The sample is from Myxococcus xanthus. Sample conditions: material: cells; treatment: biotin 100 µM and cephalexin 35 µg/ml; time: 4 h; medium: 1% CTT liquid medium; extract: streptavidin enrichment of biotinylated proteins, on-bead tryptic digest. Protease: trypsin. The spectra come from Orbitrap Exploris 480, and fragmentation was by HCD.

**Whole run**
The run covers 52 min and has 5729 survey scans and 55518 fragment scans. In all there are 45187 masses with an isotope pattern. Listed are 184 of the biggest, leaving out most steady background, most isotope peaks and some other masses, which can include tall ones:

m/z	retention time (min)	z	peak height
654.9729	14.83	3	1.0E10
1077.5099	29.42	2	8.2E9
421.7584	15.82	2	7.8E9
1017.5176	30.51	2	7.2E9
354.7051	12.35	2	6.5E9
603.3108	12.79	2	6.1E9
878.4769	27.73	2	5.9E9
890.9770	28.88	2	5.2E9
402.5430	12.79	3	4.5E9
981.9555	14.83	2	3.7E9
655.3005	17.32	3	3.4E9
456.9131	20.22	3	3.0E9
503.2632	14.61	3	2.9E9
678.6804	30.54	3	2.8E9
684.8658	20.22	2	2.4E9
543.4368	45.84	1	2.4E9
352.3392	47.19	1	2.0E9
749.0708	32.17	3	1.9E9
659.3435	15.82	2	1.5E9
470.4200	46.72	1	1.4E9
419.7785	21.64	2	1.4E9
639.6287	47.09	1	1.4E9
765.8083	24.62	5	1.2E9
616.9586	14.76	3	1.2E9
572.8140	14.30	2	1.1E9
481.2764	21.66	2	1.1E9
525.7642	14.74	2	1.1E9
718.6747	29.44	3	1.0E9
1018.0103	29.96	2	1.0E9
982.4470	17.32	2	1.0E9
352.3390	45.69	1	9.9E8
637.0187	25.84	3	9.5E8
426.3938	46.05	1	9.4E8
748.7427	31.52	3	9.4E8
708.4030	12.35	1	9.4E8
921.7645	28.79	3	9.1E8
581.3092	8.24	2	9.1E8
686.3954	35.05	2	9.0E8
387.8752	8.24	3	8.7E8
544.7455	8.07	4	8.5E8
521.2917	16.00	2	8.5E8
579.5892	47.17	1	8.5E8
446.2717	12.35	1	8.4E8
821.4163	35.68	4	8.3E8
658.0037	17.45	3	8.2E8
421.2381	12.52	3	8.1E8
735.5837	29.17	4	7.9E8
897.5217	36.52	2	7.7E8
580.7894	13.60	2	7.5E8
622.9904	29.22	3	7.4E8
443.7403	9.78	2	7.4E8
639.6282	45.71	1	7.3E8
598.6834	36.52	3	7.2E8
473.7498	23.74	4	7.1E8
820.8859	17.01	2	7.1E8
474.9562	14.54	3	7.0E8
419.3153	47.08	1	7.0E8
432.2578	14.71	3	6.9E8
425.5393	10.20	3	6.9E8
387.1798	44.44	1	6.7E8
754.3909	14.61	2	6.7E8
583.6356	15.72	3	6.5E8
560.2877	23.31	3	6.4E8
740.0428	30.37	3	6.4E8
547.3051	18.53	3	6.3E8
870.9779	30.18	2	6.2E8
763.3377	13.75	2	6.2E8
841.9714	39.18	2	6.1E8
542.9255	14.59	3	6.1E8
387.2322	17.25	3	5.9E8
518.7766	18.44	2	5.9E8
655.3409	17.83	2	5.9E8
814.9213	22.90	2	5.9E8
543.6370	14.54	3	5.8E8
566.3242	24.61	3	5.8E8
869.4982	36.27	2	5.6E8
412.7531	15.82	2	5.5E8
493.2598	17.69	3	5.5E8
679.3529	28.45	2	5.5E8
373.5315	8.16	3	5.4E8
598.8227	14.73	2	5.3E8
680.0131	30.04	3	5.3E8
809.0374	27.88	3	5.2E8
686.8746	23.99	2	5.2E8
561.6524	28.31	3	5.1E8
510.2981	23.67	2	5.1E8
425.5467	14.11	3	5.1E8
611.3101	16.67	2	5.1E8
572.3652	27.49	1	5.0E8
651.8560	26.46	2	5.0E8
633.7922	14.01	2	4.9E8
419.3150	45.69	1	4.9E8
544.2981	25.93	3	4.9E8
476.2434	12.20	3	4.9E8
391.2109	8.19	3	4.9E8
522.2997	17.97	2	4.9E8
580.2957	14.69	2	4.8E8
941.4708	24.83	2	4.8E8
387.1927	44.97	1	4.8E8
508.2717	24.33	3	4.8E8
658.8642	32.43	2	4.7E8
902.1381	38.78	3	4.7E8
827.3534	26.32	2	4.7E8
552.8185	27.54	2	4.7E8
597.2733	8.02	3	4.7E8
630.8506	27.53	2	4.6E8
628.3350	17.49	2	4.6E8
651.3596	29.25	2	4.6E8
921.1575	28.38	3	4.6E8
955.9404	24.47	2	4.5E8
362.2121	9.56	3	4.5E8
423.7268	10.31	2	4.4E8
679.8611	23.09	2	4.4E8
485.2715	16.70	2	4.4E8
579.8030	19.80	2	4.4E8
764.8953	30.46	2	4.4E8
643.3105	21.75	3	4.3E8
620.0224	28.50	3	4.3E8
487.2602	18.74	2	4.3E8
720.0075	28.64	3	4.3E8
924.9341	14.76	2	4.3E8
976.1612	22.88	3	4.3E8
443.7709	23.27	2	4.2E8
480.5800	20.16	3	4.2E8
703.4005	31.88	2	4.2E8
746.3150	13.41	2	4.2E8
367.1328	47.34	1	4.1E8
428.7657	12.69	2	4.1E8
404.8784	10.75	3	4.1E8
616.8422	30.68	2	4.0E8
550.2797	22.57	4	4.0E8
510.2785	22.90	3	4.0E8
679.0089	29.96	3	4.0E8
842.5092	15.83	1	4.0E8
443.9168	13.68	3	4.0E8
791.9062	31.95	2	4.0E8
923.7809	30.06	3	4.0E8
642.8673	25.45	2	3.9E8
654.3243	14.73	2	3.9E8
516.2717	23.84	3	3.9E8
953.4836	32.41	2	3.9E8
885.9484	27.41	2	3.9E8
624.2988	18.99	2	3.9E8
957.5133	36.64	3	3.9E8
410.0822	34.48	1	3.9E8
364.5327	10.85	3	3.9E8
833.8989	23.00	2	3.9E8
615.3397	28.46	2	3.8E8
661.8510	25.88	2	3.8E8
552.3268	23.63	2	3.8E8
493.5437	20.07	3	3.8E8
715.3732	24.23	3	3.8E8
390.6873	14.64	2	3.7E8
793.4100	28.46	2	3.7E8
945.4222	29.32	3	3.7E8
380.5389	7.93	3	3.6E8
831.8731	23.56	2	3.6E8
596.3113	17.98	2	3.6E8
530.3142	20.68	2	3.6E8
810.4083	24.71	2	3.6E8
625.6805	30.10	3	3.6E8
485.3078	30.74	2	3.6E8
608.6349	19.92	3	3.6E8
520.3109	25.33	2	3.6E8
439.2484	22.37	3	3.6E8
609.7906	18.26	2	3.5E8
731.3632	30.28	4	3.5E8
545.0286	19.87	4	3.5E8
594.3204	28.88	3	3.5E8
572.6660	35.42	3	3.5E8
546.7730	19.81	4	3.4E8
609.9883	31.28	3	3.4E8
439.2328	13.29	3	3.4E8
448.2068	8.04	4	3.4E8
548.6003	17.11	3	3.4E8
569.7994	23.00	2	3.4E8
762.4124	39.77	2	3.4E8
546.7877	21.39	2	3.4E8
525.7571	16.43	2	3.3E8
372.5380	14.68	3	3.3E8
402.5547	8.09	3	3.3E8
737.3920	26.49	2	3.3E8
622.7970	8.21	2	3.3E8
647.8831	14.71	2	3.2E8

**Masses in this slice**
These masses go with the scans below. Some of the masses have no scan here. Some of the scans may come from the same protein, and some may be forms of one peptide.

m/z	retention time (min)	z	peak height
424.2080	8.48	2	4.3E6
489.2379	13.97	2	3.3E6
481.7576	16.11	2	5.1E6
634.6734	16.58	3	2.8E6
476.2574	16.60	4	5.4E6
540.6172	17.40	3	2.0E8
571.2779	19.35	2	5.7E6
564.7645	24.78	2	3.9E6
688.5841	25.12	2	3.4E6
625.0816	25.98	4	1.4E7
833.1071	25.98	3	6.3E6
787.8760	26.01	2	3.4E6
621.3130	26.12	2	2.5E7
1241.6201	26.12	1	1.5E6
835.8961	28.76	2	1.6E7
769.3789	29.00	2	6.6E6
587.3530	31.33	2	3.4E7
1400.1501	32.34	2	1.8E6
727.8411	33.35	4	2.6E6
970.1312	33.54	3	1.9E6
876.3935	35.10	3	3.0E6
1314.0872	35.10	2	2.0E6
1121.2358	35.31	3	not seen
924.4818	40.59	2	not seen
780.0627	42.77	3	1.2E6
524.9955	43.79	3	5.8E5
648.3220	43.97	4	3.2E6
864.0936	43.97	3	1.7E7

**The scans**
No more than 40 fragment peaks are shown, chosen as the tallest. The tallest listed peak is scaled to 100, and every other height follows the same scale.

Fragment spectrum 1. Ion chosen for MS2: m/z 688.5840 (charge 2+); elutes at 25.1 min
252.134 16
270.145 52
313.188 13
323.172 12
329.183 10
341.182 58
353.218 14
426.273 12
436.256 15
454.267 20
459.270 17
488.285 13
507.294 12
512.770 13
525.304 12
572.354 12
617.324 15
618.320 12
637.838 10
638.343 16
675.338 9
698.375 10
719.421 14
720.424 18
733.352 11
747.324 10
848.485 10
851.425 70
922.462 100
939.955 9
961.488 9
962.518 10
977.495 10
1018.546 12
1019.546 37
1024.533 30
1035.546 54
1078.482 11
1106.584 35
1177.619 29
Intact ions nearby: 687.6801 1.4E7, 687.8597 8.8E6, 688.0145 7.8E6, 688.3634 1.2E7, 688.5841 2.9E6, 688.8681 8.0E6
Identified fragments: no assignments
Likeliest peptide: no confident match
Part of the spectrum fits: TPAALAYAEVVDR, 2+, precursor 688.36. Ions: b3 270.145, b4 341.182, b5 454.267, y4 488.285, b6 525.304, y5 617.324, y7 851.425, y8 922.462, y9 1035.546, y10 1106.584, y11 1177.619

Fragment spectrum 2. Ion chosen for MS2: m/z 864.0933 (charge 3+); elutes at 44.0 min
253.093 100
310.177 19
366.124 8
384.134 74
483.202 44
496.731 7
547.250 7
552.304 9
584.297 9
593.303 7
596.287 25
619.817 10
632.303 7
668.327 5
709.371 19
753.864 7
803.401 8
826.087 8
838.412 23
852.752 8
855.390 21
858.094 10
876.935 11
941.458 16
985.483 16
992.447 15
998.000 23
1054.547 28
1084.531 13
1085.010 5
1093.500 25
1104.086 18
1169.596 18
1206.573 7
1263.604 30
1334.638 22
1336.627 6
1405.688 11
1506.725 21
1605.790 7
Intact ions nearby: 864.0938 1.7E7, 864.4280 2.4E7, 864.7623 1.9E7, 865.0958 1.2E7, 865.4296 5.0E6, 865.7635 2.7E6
Identified fragments:
* 310.177 = y2 +YK
* 552.304 = y4 +EL
* 855.390 = y7 +GMD
* 992.447 = y8 +H
* 496.731 = y8 2+
* 1093.500 = y9 +T
* 547.250 = y9 2+
* 1206.573 = y10 +I
* 1263.604 = y11 +G
* 632.303 = y11 2+
* 1334.638 = y12 +A
* 1405.688 = y13 +A
* 1506.725 = y14 +T
* 753.864 = y14 2+
* 1605.790 = y15 +V
* 803.401 = y15 2+
* 876.935 = y16 2+ +F
* 941.458 = y17 2+ +E
* 998.000 = y18 2+ +L
* 1054.547 = y19 2+ +L
* 1169.596 = y21 2+ +MV
* 253.093 = b2 +DH
* 384.134 = b3 +M
* 483.202 = b4 +V
* 596.287 = b5 +L
* 709.371 = b6 +L
* 838.412 = b7 +E
* 985.483 = b8 +F
* 593.303 = b10 2+ +VT
* 366.124 = b3-H2O
* 584.297 = b10-H2O 2+
* 619.817 = b11-H2O 2+
* 858.094 = parent-H2O 3+
Likeliest peptide: DHMVLLEFVTAAGITHGMDELYK - high

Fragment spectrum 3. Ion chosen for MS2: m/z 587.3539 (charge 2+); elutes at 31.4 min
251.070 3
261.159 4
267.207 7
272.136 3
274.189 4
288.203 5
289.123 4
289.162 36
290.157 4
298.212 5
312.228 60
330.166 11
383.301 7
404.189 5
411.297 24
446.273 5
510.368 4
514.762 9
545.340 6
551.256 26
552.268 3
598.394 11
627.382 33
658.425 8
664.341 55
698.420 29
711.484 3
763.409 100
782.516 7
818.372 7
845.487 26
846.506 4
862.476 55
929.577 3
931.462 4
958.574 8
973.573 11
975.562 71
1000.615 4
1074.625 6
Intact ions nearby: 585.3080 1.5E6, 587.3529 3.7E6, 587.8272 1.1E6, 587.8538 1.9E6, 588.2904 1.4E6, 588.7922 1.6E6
Identified fragments:
* 289.162 = y2 +NR
* 404.189 = y3 +D
* 551.256 = y4 +F
* 664.341 = y5 +I
* 763.409 = y6 +V
* 862.476 = y7 +V
* 975.562 = y8 +L
* 1074.625 = y9 +V
* 312.228 = b3 +VVL
* 411.297 = b4 +V
* 510.368 = b5 +V
* 272.136 = y2-NH3
* 383.301 = a4
* 261.159 = IF internal
Likeliest peptide: VVLVVIFDNR - high
Probable second peptide in the scan: SLDSLLVGTLR, 2+, precursor 587.35. Ions: y2 288.203, y4 446.273, y5 545.340, y6 658.425, y9 973.573

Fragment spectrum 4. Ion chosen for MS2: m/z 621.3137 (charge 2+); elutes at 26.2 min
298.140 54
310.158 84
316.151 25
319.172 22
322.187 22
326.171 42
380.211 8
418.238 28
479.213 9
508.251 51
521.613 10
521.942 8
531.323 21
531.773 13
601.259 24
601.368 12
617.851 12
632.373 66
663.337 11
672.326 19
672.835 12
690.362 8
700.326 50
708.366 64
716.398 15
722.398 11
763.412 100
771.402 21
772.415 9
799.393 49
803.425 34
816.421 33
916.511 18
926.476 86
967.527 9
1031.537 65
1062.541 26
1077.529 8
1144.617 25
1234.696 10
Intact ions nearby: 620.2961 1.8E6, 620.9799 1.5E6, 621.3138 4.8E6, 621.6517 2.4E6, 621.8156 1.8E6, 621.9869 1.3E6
Identified fragments:
* 319.172 = y3 +GSR
* 418.238 = y4 +V
* 531.323 = y5 +I
* 632.373 = y6 +T
* 763.412 = y7 +M
* 926.476 = y8 +Y
* 316.151 = b3 +DSL
* 479.213 = b4 +Y
* 298.140 = b3-H2O
Likeliest peptide: DSLYMTIVGSR - high

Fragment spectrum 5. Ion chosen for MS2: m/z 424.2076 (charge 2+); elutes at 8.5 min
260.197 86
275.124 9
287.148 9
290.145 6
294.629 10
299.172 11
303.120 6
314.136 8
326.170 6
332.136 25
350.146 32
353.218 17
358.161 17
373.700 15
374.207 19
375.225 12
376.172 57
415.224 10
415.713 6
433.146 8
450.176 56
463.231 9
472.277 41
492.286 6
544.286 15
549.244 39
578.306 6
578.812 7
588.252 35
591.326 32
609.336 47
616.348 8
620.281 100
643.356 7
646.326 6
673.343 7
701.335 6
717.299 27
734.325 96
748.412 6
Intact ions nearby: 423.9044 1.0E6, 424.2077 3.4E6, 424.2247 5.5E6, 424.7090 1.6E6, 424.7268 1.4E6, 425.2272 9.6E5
Identified fragments:
* 290.145 = y2 +DR
* 450.176 = y3 +C(cam)
* 549.244 = y4 +V
* 275.124 = y4 2+
* 620.281 = y5 +A
* 734.325 = y6 +N
* 299.172 = b3 +INA
* 433.146 = y3-NH3
* 717.299 = y6-NH3
Likeliest peptide: INAVC(cam)DR - high
Probable second peptide in the scan: THHPDLK, 2+, precursor 424.23. Ions: y2 260.197, y3 375.225, b3 376.172, y4 472.277, b5 588.252, y5 609.336, b6 701.335

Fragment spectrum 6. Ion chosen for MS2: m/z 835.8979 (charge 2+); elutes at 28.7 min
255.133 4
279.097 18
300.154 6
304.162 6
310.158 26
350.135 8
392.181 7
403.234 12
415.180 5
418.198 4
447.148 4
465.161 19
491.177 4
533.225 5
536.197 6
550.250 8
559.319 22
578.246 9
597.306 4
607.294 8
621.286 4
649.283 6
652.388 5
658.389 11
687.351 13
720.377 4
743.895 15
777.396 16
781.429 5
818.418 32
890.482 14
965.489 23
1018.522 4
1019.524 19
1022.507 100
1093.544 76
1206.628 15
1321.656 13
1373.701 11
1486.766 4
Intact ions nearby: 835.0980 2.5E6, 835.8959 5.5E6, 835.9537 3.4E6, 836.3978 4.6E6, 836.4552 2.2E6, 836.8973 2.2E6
Identified fragments:
* 304.162 = y2 +ER
* 403.234 = y3 +V
* 559.319 = y5 +GV
* 658.389 = y6 +V
* 818.418 = y7 +C(cam)
* 965.489 = y8 +F
* 1022.507 = y9 +G
* 1093.544 = y10 +A
* 1206.628 = y11 +L
* 1321.656 = y12 +D
* 350.135 = b3 +GEY
* 465.161 = b4 +D
* 578.246 = b5 +L
* 649.283 = b6 +A
* 447.148 = b4-H2O
* 550.250 = a5
* 621.286 = a6
* 279.097 = YD internal
* 300.154 = DLA internal
* 392.181 = YDL internal
Likeliest peptide: GEYDLAGFC(cam)VGVVER - high

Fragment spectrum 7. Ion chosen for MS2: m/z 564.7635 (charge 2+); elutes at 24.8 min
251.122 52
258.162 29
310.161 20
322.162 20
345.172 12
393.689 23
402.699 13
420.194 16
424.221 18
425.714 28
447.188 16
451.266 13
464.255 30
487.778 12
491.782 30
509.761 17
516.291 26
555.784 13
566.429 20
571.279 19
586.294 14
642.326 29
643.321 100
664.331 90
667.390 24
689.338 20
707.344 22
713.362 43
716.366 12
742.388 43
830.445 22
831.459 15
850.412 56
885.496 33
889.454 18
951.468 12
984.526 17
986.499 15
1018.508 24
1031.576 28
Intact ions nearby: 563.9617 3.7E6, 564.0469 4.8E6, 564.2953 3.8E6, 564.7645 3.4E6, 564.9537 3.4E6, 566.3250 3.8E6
Identified fragments:
* 664.331 = y6
* 850.412 = y7 +W
* 425.714 = y7 2+
* 447.188 = b3-H2O
* 251.122 = a2
Likeliest peptide: FMWPGYEAK - fairly high
Probable second peptide in the scan: VWTNC(cam)YHIYPAHAAFGGYK, 4+, precursor 564.52. Ions: y4 424.221, y6 642.326, y7 713.362, y10 1018.508

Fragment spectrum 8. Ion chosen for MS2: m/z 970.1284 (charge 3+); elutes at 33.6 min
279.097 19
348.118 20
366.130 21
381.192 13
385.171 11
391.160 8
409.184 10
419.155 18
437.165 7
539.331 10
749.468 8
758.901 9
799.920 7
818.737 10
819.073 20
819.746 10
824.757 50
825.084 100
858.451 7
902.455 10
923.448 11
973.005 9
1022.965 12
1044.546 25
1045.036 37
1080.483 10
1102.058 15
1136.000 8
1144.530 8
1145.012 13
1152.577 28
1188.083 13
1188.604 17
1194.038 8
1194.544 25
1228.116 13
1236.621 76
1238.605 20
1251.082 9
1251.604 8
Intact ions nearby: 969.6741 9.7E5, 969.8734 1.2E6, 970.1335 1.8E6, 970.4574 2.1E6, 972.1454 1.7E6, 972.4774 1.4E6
Identified fragments:
* 923.448 = y8
* 1022.965 = y19 2+
* 1080.483 = y20 2+ +D
* 1144.530 = y21 2+ +Q
* 1194.038 = y22 2+ +V
* 409.184 = b4
* 1136.000 = y21-NH3 2+
* 381.192 = a4
Likeliest peptide: GFGFIVQDGGGEDVFVHHSAINMDGFR - low

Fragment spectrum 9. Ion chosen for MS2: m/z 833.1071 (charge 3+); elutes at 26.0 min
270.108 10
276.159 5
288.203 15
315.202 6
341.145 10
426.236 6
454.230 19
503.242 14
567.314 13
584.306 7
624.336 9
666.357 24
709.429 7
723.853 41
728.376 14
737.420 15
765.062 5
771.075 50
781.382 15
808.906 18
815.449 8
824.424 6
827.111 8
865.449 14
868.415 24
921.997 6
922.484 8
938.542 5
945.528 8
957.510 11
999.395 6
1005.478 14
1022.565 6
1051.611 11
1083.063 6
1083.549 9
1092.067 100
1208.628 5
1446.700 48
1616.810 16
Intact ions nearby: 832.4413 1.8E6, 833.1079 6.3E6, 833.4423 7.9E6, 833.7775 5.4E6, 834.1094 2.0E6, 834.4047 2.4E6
Identified fragments:
* 666.357 = y6
* 781.382 = y7 +N(deam)
* 868.415 = y8 +S
* 1005.478 = y9 +H
* 503.242 = y9 2+
* 1446.700 = y14
* 723.853 = y14 2+
* 1616.810 = y16 +GL
* 808.906 = y16 2+
* 865.449 = y17 2+ +I
* 921.997 = y18 2+ +L
* 957.510 = y19 2+ +A
* 1092.067 = y22 2+ +PGD
* 728.376 = y22 3+
* 771.075 = y23 3+ +K
* 315.202 = b3 +SVK
* 584.306 = b6 +PGD
* 938.542 = b10
* 1051.611 = b11 +L
* 815.449 = b17 2+
* 1083.063 = y22-H2O 2+
* 1083.549 = y22-NH3 2+
* 827.111 = parent-H2O 3+
* 270.108 = PGD internal
* 341.145 = PGDA internal
* 454.230 = PGDAL internal
* 567.314 = PGDALI internal
Likeliest peptide: SVKPGDALIGLPSSGLHSN(deam)GYSLAR - fairly high

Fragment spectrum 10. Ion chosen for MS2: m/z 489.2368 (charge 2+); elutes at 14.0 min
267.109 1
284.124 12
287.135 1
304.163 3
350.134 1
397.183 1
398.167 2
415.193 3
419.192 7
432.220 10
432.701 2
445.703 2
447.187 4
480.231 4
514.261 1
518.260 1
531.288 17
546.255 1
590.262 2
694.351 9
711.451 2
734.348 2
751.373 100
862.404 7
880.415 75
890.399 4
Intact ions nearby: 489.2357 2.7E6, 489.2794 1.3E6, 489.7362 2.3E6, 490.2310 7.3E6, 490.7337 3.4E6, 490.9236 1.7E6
Identified fragments:
* 304.163 = y2 +ER
* 432.220 = y3 +Q
* 531.288 = y4 +V
* 694.351 = y5 +Y
* 751.373 = y6 +G
* 880.415 = y7 +E
* 284.124 = b3 +PEG
* 447.187 = b4 +Y
* 546.255 = b5 +V
* 287.135 = y2-NH3
* 415.193 = y3-NH3
* 514.261 = y4-NH3
* 734.348 = y6-NH3
* 862.404 = y7-H2O
* 419.192 = a4
* 518.260 = a5
* 480.231 = parent-H2O 2+
* 350.134 = EGY internal
Likeliest peptide: PEGYVQER - high

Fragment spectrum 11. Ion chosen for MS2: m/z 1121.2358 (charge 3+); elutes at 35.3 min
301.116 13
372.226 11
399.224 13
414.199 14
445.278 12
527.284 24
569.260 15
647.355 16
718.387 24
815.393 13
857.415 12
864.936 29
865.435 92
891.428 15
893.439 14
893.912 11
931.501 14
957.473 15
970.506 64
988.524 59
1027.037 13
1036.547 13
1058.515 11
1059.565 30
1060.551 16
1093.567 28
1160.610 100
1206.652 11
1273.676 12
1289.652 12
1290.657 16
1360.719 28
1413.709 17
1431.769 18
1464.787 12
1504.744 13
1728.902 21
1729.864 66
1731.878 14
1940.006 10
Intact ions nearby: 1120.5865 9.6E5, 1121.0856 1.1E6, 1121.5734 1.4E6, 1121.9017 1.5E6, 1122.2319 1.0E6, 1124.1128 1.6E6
Identified fragments:
* 445.278 = y5
* 647.355 = y7 +AM
* 718.387 = y8 +A
* 931.501 = y10 +NV
* 988.524 = y11 +G
* 1059.565 = y12 +A
* 1160.610 = y13 +T
* 1273.676 = y14 +L
* 1360.719 = y15 +S
* 1431.769 = y16 +A
* 301.116 = b3 +N(deam)GQ
* 414.199 = b4 +L
* 527.284 = b5 +I
* 957.473 = b10
* 1058.515 = b11 +T
* 1413.709 = b14 +QNI
Likeliest peptide: N(deam)GQLISSAGQTQNIDTTSLASLTAGNVAAMGGLAK - fairly high

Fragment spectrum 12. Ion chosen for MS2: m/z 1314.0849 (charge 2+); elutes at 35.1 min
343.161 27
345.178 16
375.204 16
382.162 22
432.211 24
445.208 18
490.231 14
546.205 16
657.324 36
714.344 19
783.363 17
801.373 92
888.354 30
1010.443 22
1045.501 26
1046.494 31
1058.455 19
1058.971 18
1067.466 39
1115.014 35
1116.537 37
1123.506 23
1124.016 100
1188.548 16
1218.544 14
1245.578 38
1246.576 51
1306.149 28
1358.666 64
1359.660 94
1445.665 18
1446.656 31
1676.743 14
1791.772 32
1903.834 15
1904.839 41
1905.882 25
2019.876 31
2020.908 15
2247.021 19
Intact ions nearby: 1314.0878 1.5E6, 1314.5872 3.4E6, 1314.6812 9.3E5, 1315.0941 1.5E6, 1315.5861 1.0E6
Identified fragments:
* 382.162 = y3 +FSE
* 1067.466 = y9
* 345.178 = b3 +KTD
* 432.211 = b4 +S
* 657.324 = b7 +PGA
* 714.344 = b8 +G
* 801.373 = b9 +S
* 1045.501 = b11 +PF
* 1116.537 = b12 +A
* 1245.578 = b13 +E
* 1358.666 = b14 +I
* 1903.834 = b19
* 1123.506 = b22 2+ +DNL
* 783.363 = b9-H2O
* 1058.455 = b21-NH3 2+
* 1115.014 = b22-NH3 2+
* 1188.548 = b23-NH3 2+
* 343.161 = IDN internal
* 375.204 = NLF internal
* 445.208 = PFAE internal
* 490.231 = DNLF internal
* 1246.576 = b13 13C
* 1359.660 = b14 13C
Likeliest peptide: KTDSPGAGSPFAEISDDDIDNLFSE - high

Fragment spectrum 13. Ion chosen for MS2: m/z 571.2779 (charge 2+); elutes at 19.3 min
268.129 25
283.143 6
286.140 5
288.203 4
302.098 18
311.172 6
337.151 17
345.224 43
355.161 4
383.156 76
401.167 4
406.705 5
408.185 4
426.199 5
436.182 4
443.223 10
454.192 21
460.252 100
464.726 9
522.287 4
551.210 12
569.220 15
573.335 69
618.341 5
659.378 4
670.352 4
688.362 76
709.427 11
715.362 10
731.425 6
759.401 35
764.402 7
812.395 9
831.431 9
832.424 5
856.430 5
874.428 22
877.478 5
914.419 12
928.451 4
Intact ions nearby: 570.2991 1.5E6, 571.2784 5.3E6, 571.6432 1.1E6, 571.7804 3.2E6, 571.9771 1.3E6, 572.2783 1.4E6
Identified fragments:
* 688.362 = y6
* 759.401 = y7 +A
* 383.156 = b3 +(ac)-NEP
* 454.192 = b4 +A
* 670.352 = y6-H2O
* 436.182 = b4-H2O
* 355.161 = a3
* 426.199 = a4
Likeliest peptide: (ac)-NEPATVTDPR - low or (ac)-NEPTAVTDPR - very low
The peaks leave doubt about the order of one residue pair.

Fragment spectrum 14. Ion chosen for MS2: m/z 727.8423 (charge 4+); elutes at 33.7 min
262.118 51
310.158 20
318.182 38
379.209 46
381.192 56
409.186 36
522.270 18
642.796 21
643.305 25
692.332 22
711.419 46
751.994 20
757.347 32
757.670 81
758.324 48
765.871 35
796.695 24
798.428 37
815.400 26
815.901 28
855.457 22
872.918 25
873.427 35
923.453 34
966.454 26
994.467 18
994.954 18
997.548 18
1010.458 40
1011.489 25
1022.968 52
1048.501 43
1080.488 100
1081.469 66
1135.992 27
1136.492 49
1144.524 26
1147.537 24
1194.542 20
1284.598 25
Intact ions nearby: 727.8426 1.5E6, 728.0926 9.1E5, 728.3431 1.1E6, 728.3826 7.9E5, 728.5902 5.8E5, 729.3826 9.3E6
Identified fragments:
* 379.209 = y3 +GFR
* 923.453 = y8
* 1010.458 = y9 +S
* 1147.537 = y10 +H
* 1284.598 = y11 +H
* 642.796 = y11 2+
* 692.332 = y12 2+ +V
* 765.871 = y13 2+ +F
* 815.400 = y14 2+ +V
* 872.918 = y15 2+ +D
* 994.467 = y18 2+ +GGE
* 1022.968 = y19 2+ +G
* 1080.488 = y20 2+ +D
* 1144.524 = y21 2+ +Q
* 262.118 = b3 +GFG
* 409.186 = b4 +F
* 522.270 = b5 +I
* 757.347 = y13-NH3 2+
* 1135.992 = y21-NH3 2+
* 381.192 = a4
* 318.182 = GFI internal
* 815.901 = y14 2+ 13C
* 873.427 = y15 2+ 13C
* 1136.492 = y21-NH3 2+ 13C
Likeliest peptide: GFGFIVQDGGGEDVFVHHSAINMDGFR - high

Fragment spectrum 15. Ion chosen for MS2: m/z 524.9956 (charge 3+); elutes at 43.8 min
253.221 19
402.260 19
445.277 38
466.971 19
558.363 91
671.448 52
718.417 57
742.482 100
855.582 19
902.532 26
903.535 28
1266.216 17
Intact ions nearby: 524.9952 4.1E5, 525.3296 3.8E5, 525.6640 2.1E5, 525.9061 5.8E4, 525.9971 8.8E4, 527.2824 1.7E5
Identified fragments:
* 445.277 = y4
* 558.363 = y5 +L
* 671.448 = y6 +L
* 742.482 = y7 +A
* 855.582 = y8 +L
* 718.417 = b6
* 902.532 = b8 +LA
* 903.535 = b8 13C
Likeliest peptide: IYVKDVLALLQAVK - fairly high

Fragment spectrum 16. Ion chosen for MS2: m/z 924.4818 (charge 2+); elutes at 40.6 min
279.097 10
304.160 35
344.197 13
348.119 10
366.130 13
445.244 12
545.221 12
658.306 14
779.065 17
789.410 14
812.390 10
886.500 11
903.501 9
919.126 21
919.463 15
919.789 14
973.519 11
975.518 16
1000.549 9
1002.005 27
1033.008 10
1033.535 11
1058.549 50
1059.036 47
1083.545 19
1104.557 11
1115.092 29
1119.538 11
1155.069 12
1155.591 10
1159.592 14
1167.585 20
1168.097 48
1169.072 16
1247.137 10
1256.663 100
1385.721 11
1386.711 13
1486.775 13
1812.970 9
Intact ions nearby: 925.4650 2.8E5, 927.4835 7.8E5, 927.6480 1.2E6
Identified fragments:
* 886.500 = y8
* 973.519 = y9 +S
* 1159.592 = y10 +W
* 1256.663 = y11 +P
* 1385.721 = y12 +E
* 1486.775 = y13 +T
* 344.197 = b3-H2O
* 445.244 = b4-H2O
Likeliest peptide: FTLTEPWSALLLDDAR - fairly high

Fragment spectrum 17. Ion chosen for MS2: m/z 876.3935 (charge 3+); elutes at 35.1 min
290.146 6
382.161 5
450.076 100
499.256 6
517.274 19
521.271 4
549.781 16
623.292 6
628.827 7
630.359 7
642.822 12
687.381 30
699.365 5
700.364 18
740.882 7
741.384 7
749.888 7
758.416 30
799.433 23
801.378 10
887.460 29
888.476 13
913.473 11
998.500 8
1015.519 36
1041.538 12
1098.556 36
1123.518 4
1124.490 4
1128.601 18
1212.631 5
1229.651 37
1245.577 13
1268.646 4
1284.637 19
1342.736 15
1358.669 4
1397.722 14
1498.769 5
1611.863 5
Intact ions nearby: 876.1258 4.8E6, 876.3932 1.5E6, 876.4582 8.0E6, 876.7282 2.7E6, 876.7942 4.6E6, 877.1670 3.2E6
Same neutral mass as scan 12, at another charge and at about the same time. Shared peaks include scan 12's b9, b13, b14, b22 2+ and y3.
Identified fragments:
* 382.161 = y3 +FSE
* 801.378 = b9
* 1245.577 = b13
* 623.292 = b13 2+
* 1358.669 = b14 +I
* 1123.518 = b22 2+
Likeliest peptide: KTDSPGAGSPFAEISDDDIDNLFSE - low
Probable second peptide in the scan: RVEESVVNQGWITLQEAGINLDR, 3+, precursor 876.12. Ions: y2 290.146, y4 517.274, y5 630.359, y6 687.381, b6 700.364, y7 758.416, b7 799.433, y8 887.460, b8 913.473, y9 1015.519, b9 1041.538, b10 1098.556, y10 1128.601, y11 1229.651, b11 1284.637, y12 1342.736, b12 1397.722, b13 1498.769, b14 1611.863

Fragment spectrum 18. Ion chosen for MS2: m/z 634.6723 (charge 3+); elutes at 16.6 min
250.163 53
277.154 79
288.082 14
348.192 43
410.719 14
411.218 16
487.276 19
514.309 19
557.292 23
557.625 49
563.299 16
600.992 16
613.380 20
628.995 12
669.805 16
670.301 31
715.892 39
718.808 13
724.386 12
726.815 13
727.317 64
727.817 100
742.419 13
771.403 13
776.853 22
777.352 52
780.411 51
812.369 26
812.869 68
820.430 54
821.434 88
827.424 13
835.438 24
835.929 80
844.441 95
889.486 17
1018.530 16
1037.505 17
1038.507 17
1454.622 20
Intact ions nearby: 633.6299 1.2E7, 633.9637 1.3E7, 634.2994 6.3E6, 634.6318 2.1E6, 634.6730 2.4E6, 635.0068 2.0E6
Identified fragments:
* 514.309 = y5
* 613.380 = y6 +V
* 742.419 = y7 +E
* 889.486 = y8 +F
* 1018.530 = y9 +E
* 715.892 = y13 2+
* 780.411 = y14 2+ +E
* 844.441 = y15 2+ +Q
* 563.299 = y15 3+
* 600.992 = y16 3+ +L
* 771.403 = y14-H2O 2+
* 835.438 = y15-H2O 2+
* 835.929 = y15-NH3 2+
* 628.995 = parent-NH3 3+
Likeliest peptide: TLQEGQKVEFEVGRGPK - high

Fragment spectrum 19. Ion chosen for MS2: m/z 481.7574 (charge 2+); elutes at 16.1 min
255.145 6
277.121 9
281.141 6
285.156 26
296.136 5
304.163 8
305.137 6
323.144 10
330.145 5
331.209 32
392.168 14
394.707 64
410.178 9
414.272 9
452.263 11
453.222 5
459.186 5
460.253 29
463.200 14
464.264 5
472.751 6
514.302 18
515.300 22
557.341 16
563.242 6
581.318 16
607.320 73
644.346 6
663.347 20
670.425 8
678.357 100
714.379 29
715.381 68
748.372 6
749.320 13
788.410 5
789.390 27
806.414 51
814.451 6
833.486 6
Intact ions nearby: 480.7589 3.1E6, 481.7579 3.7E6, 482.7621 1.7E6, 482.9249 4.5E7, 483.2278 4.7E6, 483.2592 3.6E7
Identified fragments:
* 331.209 = y3 +VGR
* 460.253 = y4 +E
* 607.320 = y5 +F
* 304.163 = y5 2+
* 678.357 = y6 +A
* 806.414 = y7 +Q
* 285.156 = b3 +GVQ
* 788.410 = y7-H2O
* 789.390 = y7-NH3
* 394.707 = y7-H2O 2+
* 472.751 = parent-H2O 2+
* 277.121 = FE internal
Likeliest peptide: GVQAFEVGR - high

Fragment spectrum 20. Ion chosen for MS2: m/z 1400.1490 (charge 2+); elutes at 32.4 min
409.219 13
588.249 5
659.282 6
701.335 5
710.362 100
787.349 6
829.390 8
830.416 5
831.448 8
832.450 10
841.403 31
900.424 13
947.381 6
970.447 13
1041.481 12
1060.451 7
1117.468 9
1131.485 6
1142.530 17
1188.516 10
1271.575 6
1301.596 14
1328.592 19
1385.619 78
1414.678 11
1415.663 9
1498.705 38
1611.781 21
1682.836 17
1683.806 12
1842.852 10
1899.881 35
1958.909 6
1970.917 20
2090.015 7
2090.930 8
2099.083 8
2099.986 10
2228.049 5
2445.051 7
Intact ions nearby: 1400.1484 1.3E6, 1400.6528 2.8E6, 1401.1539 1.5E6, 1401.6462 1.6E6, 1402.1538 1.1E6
Identified fragments:
* 409.219 = y3 +YAR
* 710.362 = y6 +PGF
* 841.403 = y7 +M
* 970.447 = y8 +E
* 1041.481 = y9 +A
* 1142.530 = y10 +T
* 1271.575 = y11 +E
* 1328.592 = y12 +G
* 1385.619 = y13 +G
* 1498.705 = y14 +L
* 1611.781 = y15 +L
* 1682.836 = y16 +A
* 1842.852 = y17 +C(cam)
* 1899.881 = y18 +G
* 1970.917 = y19 +A
* 2445.051 = y23
* 701.335 = b7
* 829.390 = b8 +Q
* 900.424 = b9 +A
* 1117.468 = b11 +GC(cam)
* 1188.516 = b12 +A
* 1301.596 = b13 +L
* 1414.678 = b14 +L
* 1958.909 = b20
Likeliest peptide: GIALGC(cam)EQAGC(cam)ALLGGETAEMPGFYAR - high

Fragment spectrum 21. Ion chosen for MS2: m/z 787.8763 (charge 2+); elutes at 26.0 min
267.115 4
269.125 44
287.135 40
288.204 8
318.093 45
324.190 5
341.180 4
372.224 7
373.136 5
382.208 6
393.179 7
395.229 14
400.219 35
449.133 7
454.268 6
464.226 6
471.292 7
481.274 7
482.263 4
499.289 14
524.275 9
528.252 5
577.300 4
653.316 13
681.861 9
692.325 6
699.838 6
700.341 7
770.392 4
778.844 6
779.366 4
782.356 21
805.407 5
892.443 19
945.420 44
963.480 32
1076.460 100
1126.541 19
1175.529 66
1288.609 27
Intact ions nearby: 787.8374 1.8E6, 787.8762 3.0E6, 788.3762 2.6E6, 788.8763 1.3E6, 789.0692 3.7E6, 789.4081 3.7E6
Identified fragments:
* 395.229 = y3 +FTK
* 524.275 = y4 +E
* 653.316 = y5 +E
* 782.356 = y6 +E
* 945.420 = y7 +Y
* 1076.460 = y8 +M
* 1175.529 = y9 +V
* 1288.609 = y10 +L
* 287.135 = b3 +GTQ
* 400.219 = b4 +L
* 499.289 = b5 +V
* 699.838 = y11-H2O 2+
* 269.125 = b3-H2O
* 382.208 = b4-H2O
* 481.274 = b5-H2O
* 482.263 = b5-NH3
* 372.224 = a4
* 471.292 = a5
* 779.366 = parent-NH3 2+
* 700.341 = y11-H2O 2+ 13C
Likeliest peptide: GTQLVMYEEEFTK - high
Probable second peptide in the scan: SDDMYASIDLAMDK, 2+, precursor 787.84. Ions: b3 318.093, y3 393.179, b4 449.133, y5 577.300, y6 692.325, y7 805.407, y8 892.443, y9 963.480, y10 1126.541

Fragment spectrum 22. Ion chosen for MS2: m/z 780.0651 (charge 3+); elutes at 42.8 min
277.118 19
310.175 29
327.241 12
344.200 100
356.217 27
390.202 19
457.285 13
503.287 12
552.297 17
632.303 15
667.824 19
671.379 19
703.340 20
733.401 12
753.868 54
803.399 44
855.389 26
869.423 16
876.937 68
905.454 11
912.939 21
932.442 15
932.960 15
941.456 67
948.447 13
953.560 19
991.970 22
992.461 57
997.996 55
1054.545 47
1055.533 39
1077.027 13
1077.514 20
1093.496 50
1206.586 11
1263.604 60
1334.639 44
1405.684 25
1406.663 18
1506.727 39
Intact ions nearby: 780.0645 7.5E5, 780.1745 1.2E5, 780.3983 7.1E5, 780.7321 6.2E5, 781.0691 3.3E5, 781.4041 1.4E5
Compared with scan 2, this peptide measures about 252.08 Da lighter. Shared peaks include scan 2's y13, y14, y14 2+, y15 2+, y16 2+, y17 2+, y18 2+ and y19 2+. Shifted by that mass: that scan's b5 to 344.200 (b3 here), b6 to 457.285 (b4 here), b8 to 733.401 (b6 here).
Identified fragments:
* 310.175 = y2 +YK
* 552.297 = y4 +EL
* 855.389 = y7 +GMD
* 992.461 = y8 +H
* 1093.496 = y9 +T
* 1206.586 = y10 +I
* 1263.604 = y11 +G
* 632.303 = y11 2+
* 1334.639 = y12 +A
* 667.824 = y12 2+
* 1405.684 = y13 +A
* 703.340 = y13 2+
* 1506.727 = y14 +T
* 753.868 = y14 2+
* 803.399 = y15 2+ +V
* 876.937 = y16 2+ +F
* 941.456 = y17 2+ +E
* 997.996 = y18 2+ +L
* 1054.545 = y19 2+ +L
* 344.200 = b3 +MVL
* 457.285 = b4 +L
* 733.401 = b6 +EF
* 932.442 = y17-H2O 2+
* 277.118 = EF internal
* 356.217 = LLE internal
* 390.202 = LEF internal
* 503.287 = LLEF internal
Likeliest peptide: MVLLEFVTAAGITHGMDELYK - high

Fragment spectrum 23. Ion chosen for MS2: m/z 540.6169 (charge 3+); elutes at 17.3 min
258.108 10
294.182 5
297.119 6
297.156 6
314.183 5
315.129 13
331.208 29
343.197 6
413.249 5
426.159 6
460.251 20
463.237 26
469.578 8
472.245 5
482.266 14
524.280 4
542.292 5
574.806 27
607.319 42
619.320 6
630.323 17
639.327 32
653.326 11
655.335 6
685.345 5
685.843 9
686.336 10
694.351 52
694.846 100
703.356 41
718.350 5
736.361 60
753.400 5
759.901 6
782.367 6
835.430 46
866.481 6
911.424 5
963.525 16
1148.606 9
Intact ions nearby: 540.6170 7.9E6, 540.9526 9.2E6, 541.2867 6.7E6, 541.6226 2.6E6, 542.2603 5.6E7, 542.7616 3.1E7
Compared with scan 18, the neutral mass is about 282.17 Da lighter. Moved by the same mass, divided by the ion's charge: that scan's y6 to 331.208 (y3 here), y7 to 460.251 (y4 here), y8 to 607.319 (y5 here), y9 to 736.361 (y6 here), y13 2+ to 574.806 (y10 2+ here).
Identified fragments:
* 331.208 = y3 +VGR
* 460.251 = y4 +E
* 607.319 = y5 +F
* 736.361 = y6 +E
* 835.430 = y7 +V
* 963.525 = y8 +K
* 482.266 = y8 2+
* 1148.606 = y10 +GQ
* 574.806 = y10 2+
* 639.327 = y11 2+ +E
* 703.356 = y12 2+ +Q
* 759.901 = y13 2+ +L
* 343.197 = b3 +TLQ
* 314.183 = y3-NH3
* 718.350 = y6-H2O
* 630.323 = y11-H2O 2+
* 694.351 = y12-H2O 2+
* 686.336 = b12-NH3 2+
* 258.108 = QE internal
* 297.119 = QEG-H2O internal
* 315.129 = QEG internal
* 413.249 = GQKV internal
Likeliest peptide: TLQEGQKVEFEVGR - high

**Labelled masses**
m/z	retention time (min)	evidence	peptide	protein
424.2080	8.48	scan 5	INAVC(cam)DR	mglB
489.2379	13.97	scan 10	PEGYVQER	GFP
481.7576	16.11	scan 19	GVQAFEVGR	purM
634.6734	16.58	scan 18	TLQEGQKVEFEVGRGPK	cspC
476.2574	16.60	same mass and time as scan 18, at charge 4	TLQEGQKVEFEVGRGPK	cspC
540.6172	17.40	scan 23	TLQEGQKVEFEVGR	cspC
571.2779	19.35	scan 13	(ac)-NEPATVTDPR (uncertain)	-
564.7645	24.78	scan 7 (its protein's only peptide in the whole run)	FMWPGYEAK	Secretion system protein F (A0AAE6G2S4) (rests on one peptide)
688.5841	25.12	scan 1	unlabelled	-
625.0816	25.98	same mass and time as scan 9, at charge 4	SVKPGDALIGLPSSGLHSN(deam)GYSLAR	purM
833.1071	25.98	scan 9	SVKPGDALIGLPSSGLHSN(deam)GYSLAR	purM
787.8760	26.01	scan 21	GTQLVMYEEEFTK	mglB
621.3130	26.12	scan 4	DSLYMTIVGSR	mglB
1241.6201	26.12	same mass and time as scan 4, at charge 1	DSLYMTIVGSR	mglB
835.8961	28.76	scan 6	GEYDLAGFC(cam)VGVVER	purM
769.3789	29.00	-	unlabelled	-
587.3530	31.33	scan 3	VVLVVIFDNR	mglB
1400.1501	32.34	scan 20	GIALGC(cam)EQAGC(cam)ALLGGETAEMPGFYAR	purM
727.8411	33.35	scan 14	GFGFIVQDGGGEDVFVHHSAINMDGFR	cspC
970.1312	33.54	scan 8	GFGFIVQDGGGEDVFVHHSAINMDGFR (uncertain)	cspC, if the peptide is right
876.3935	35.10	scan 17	KTDSPGAGSPFAEISDDDIDNLFSE (uncertain)	mglB, if the peptide is right
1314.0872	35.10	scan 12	KTDSPGAGSPFAEISDDDIDNLFSE	mglB
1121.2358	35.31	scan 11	N(deam)GQLISSAGQTQNIDTTSLASLTAGNVAAMGGLAK	mglB
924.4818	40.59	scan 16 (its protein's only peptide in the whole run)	FTLTEPWSALLLDDAR	2OG-Fe dioxygenase family protein (A0A7Y4MQS3) (rests on one peptide)
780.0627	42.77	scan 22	MVLLEFVTAAGITHGMDELYK	GFP
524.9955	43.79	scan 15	IYVKDVLALLQAVK	purM
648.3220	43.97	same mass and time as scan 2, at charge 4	DHMVLLEFVTAAGITHGMDELYK	GFP
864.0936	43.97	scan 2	DHMVLLEFVTAAGITHGMDELYK	GFP

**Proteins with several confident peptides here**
- Scans 2, 10 and 22: 3 peptides of Green fluorescent protein (GFP, P42212, Aequorea victoria). These scans cover residues 89-96 and 216-238 of its 238 residues.
- Scans 3, 4, 5, 11, 12 and 21: 6 peptides of Gliding motility protein MglB (mglB, Q1DB03). These scans cover residues 2-21, 37-71, 88-108 and 135-159 of its 159 residues. Scan 17 may belong here too.
- Scans 6, 9, 15, 19 and 20: 5 peptides of Phosphoribosylformylglycinamidine cyclo-ligase (purM, Q1D8V5). These scans cover residues 122-163, 171-195, 227-240 and 323-331 of its 345 residues.
- Scans 14, 18 and 23: 3 peptides of Cold-shock protein (cspC, Q9ZFK7). These scans cover residues 14-57 of its 67 residues. Scan 8 may belong here too.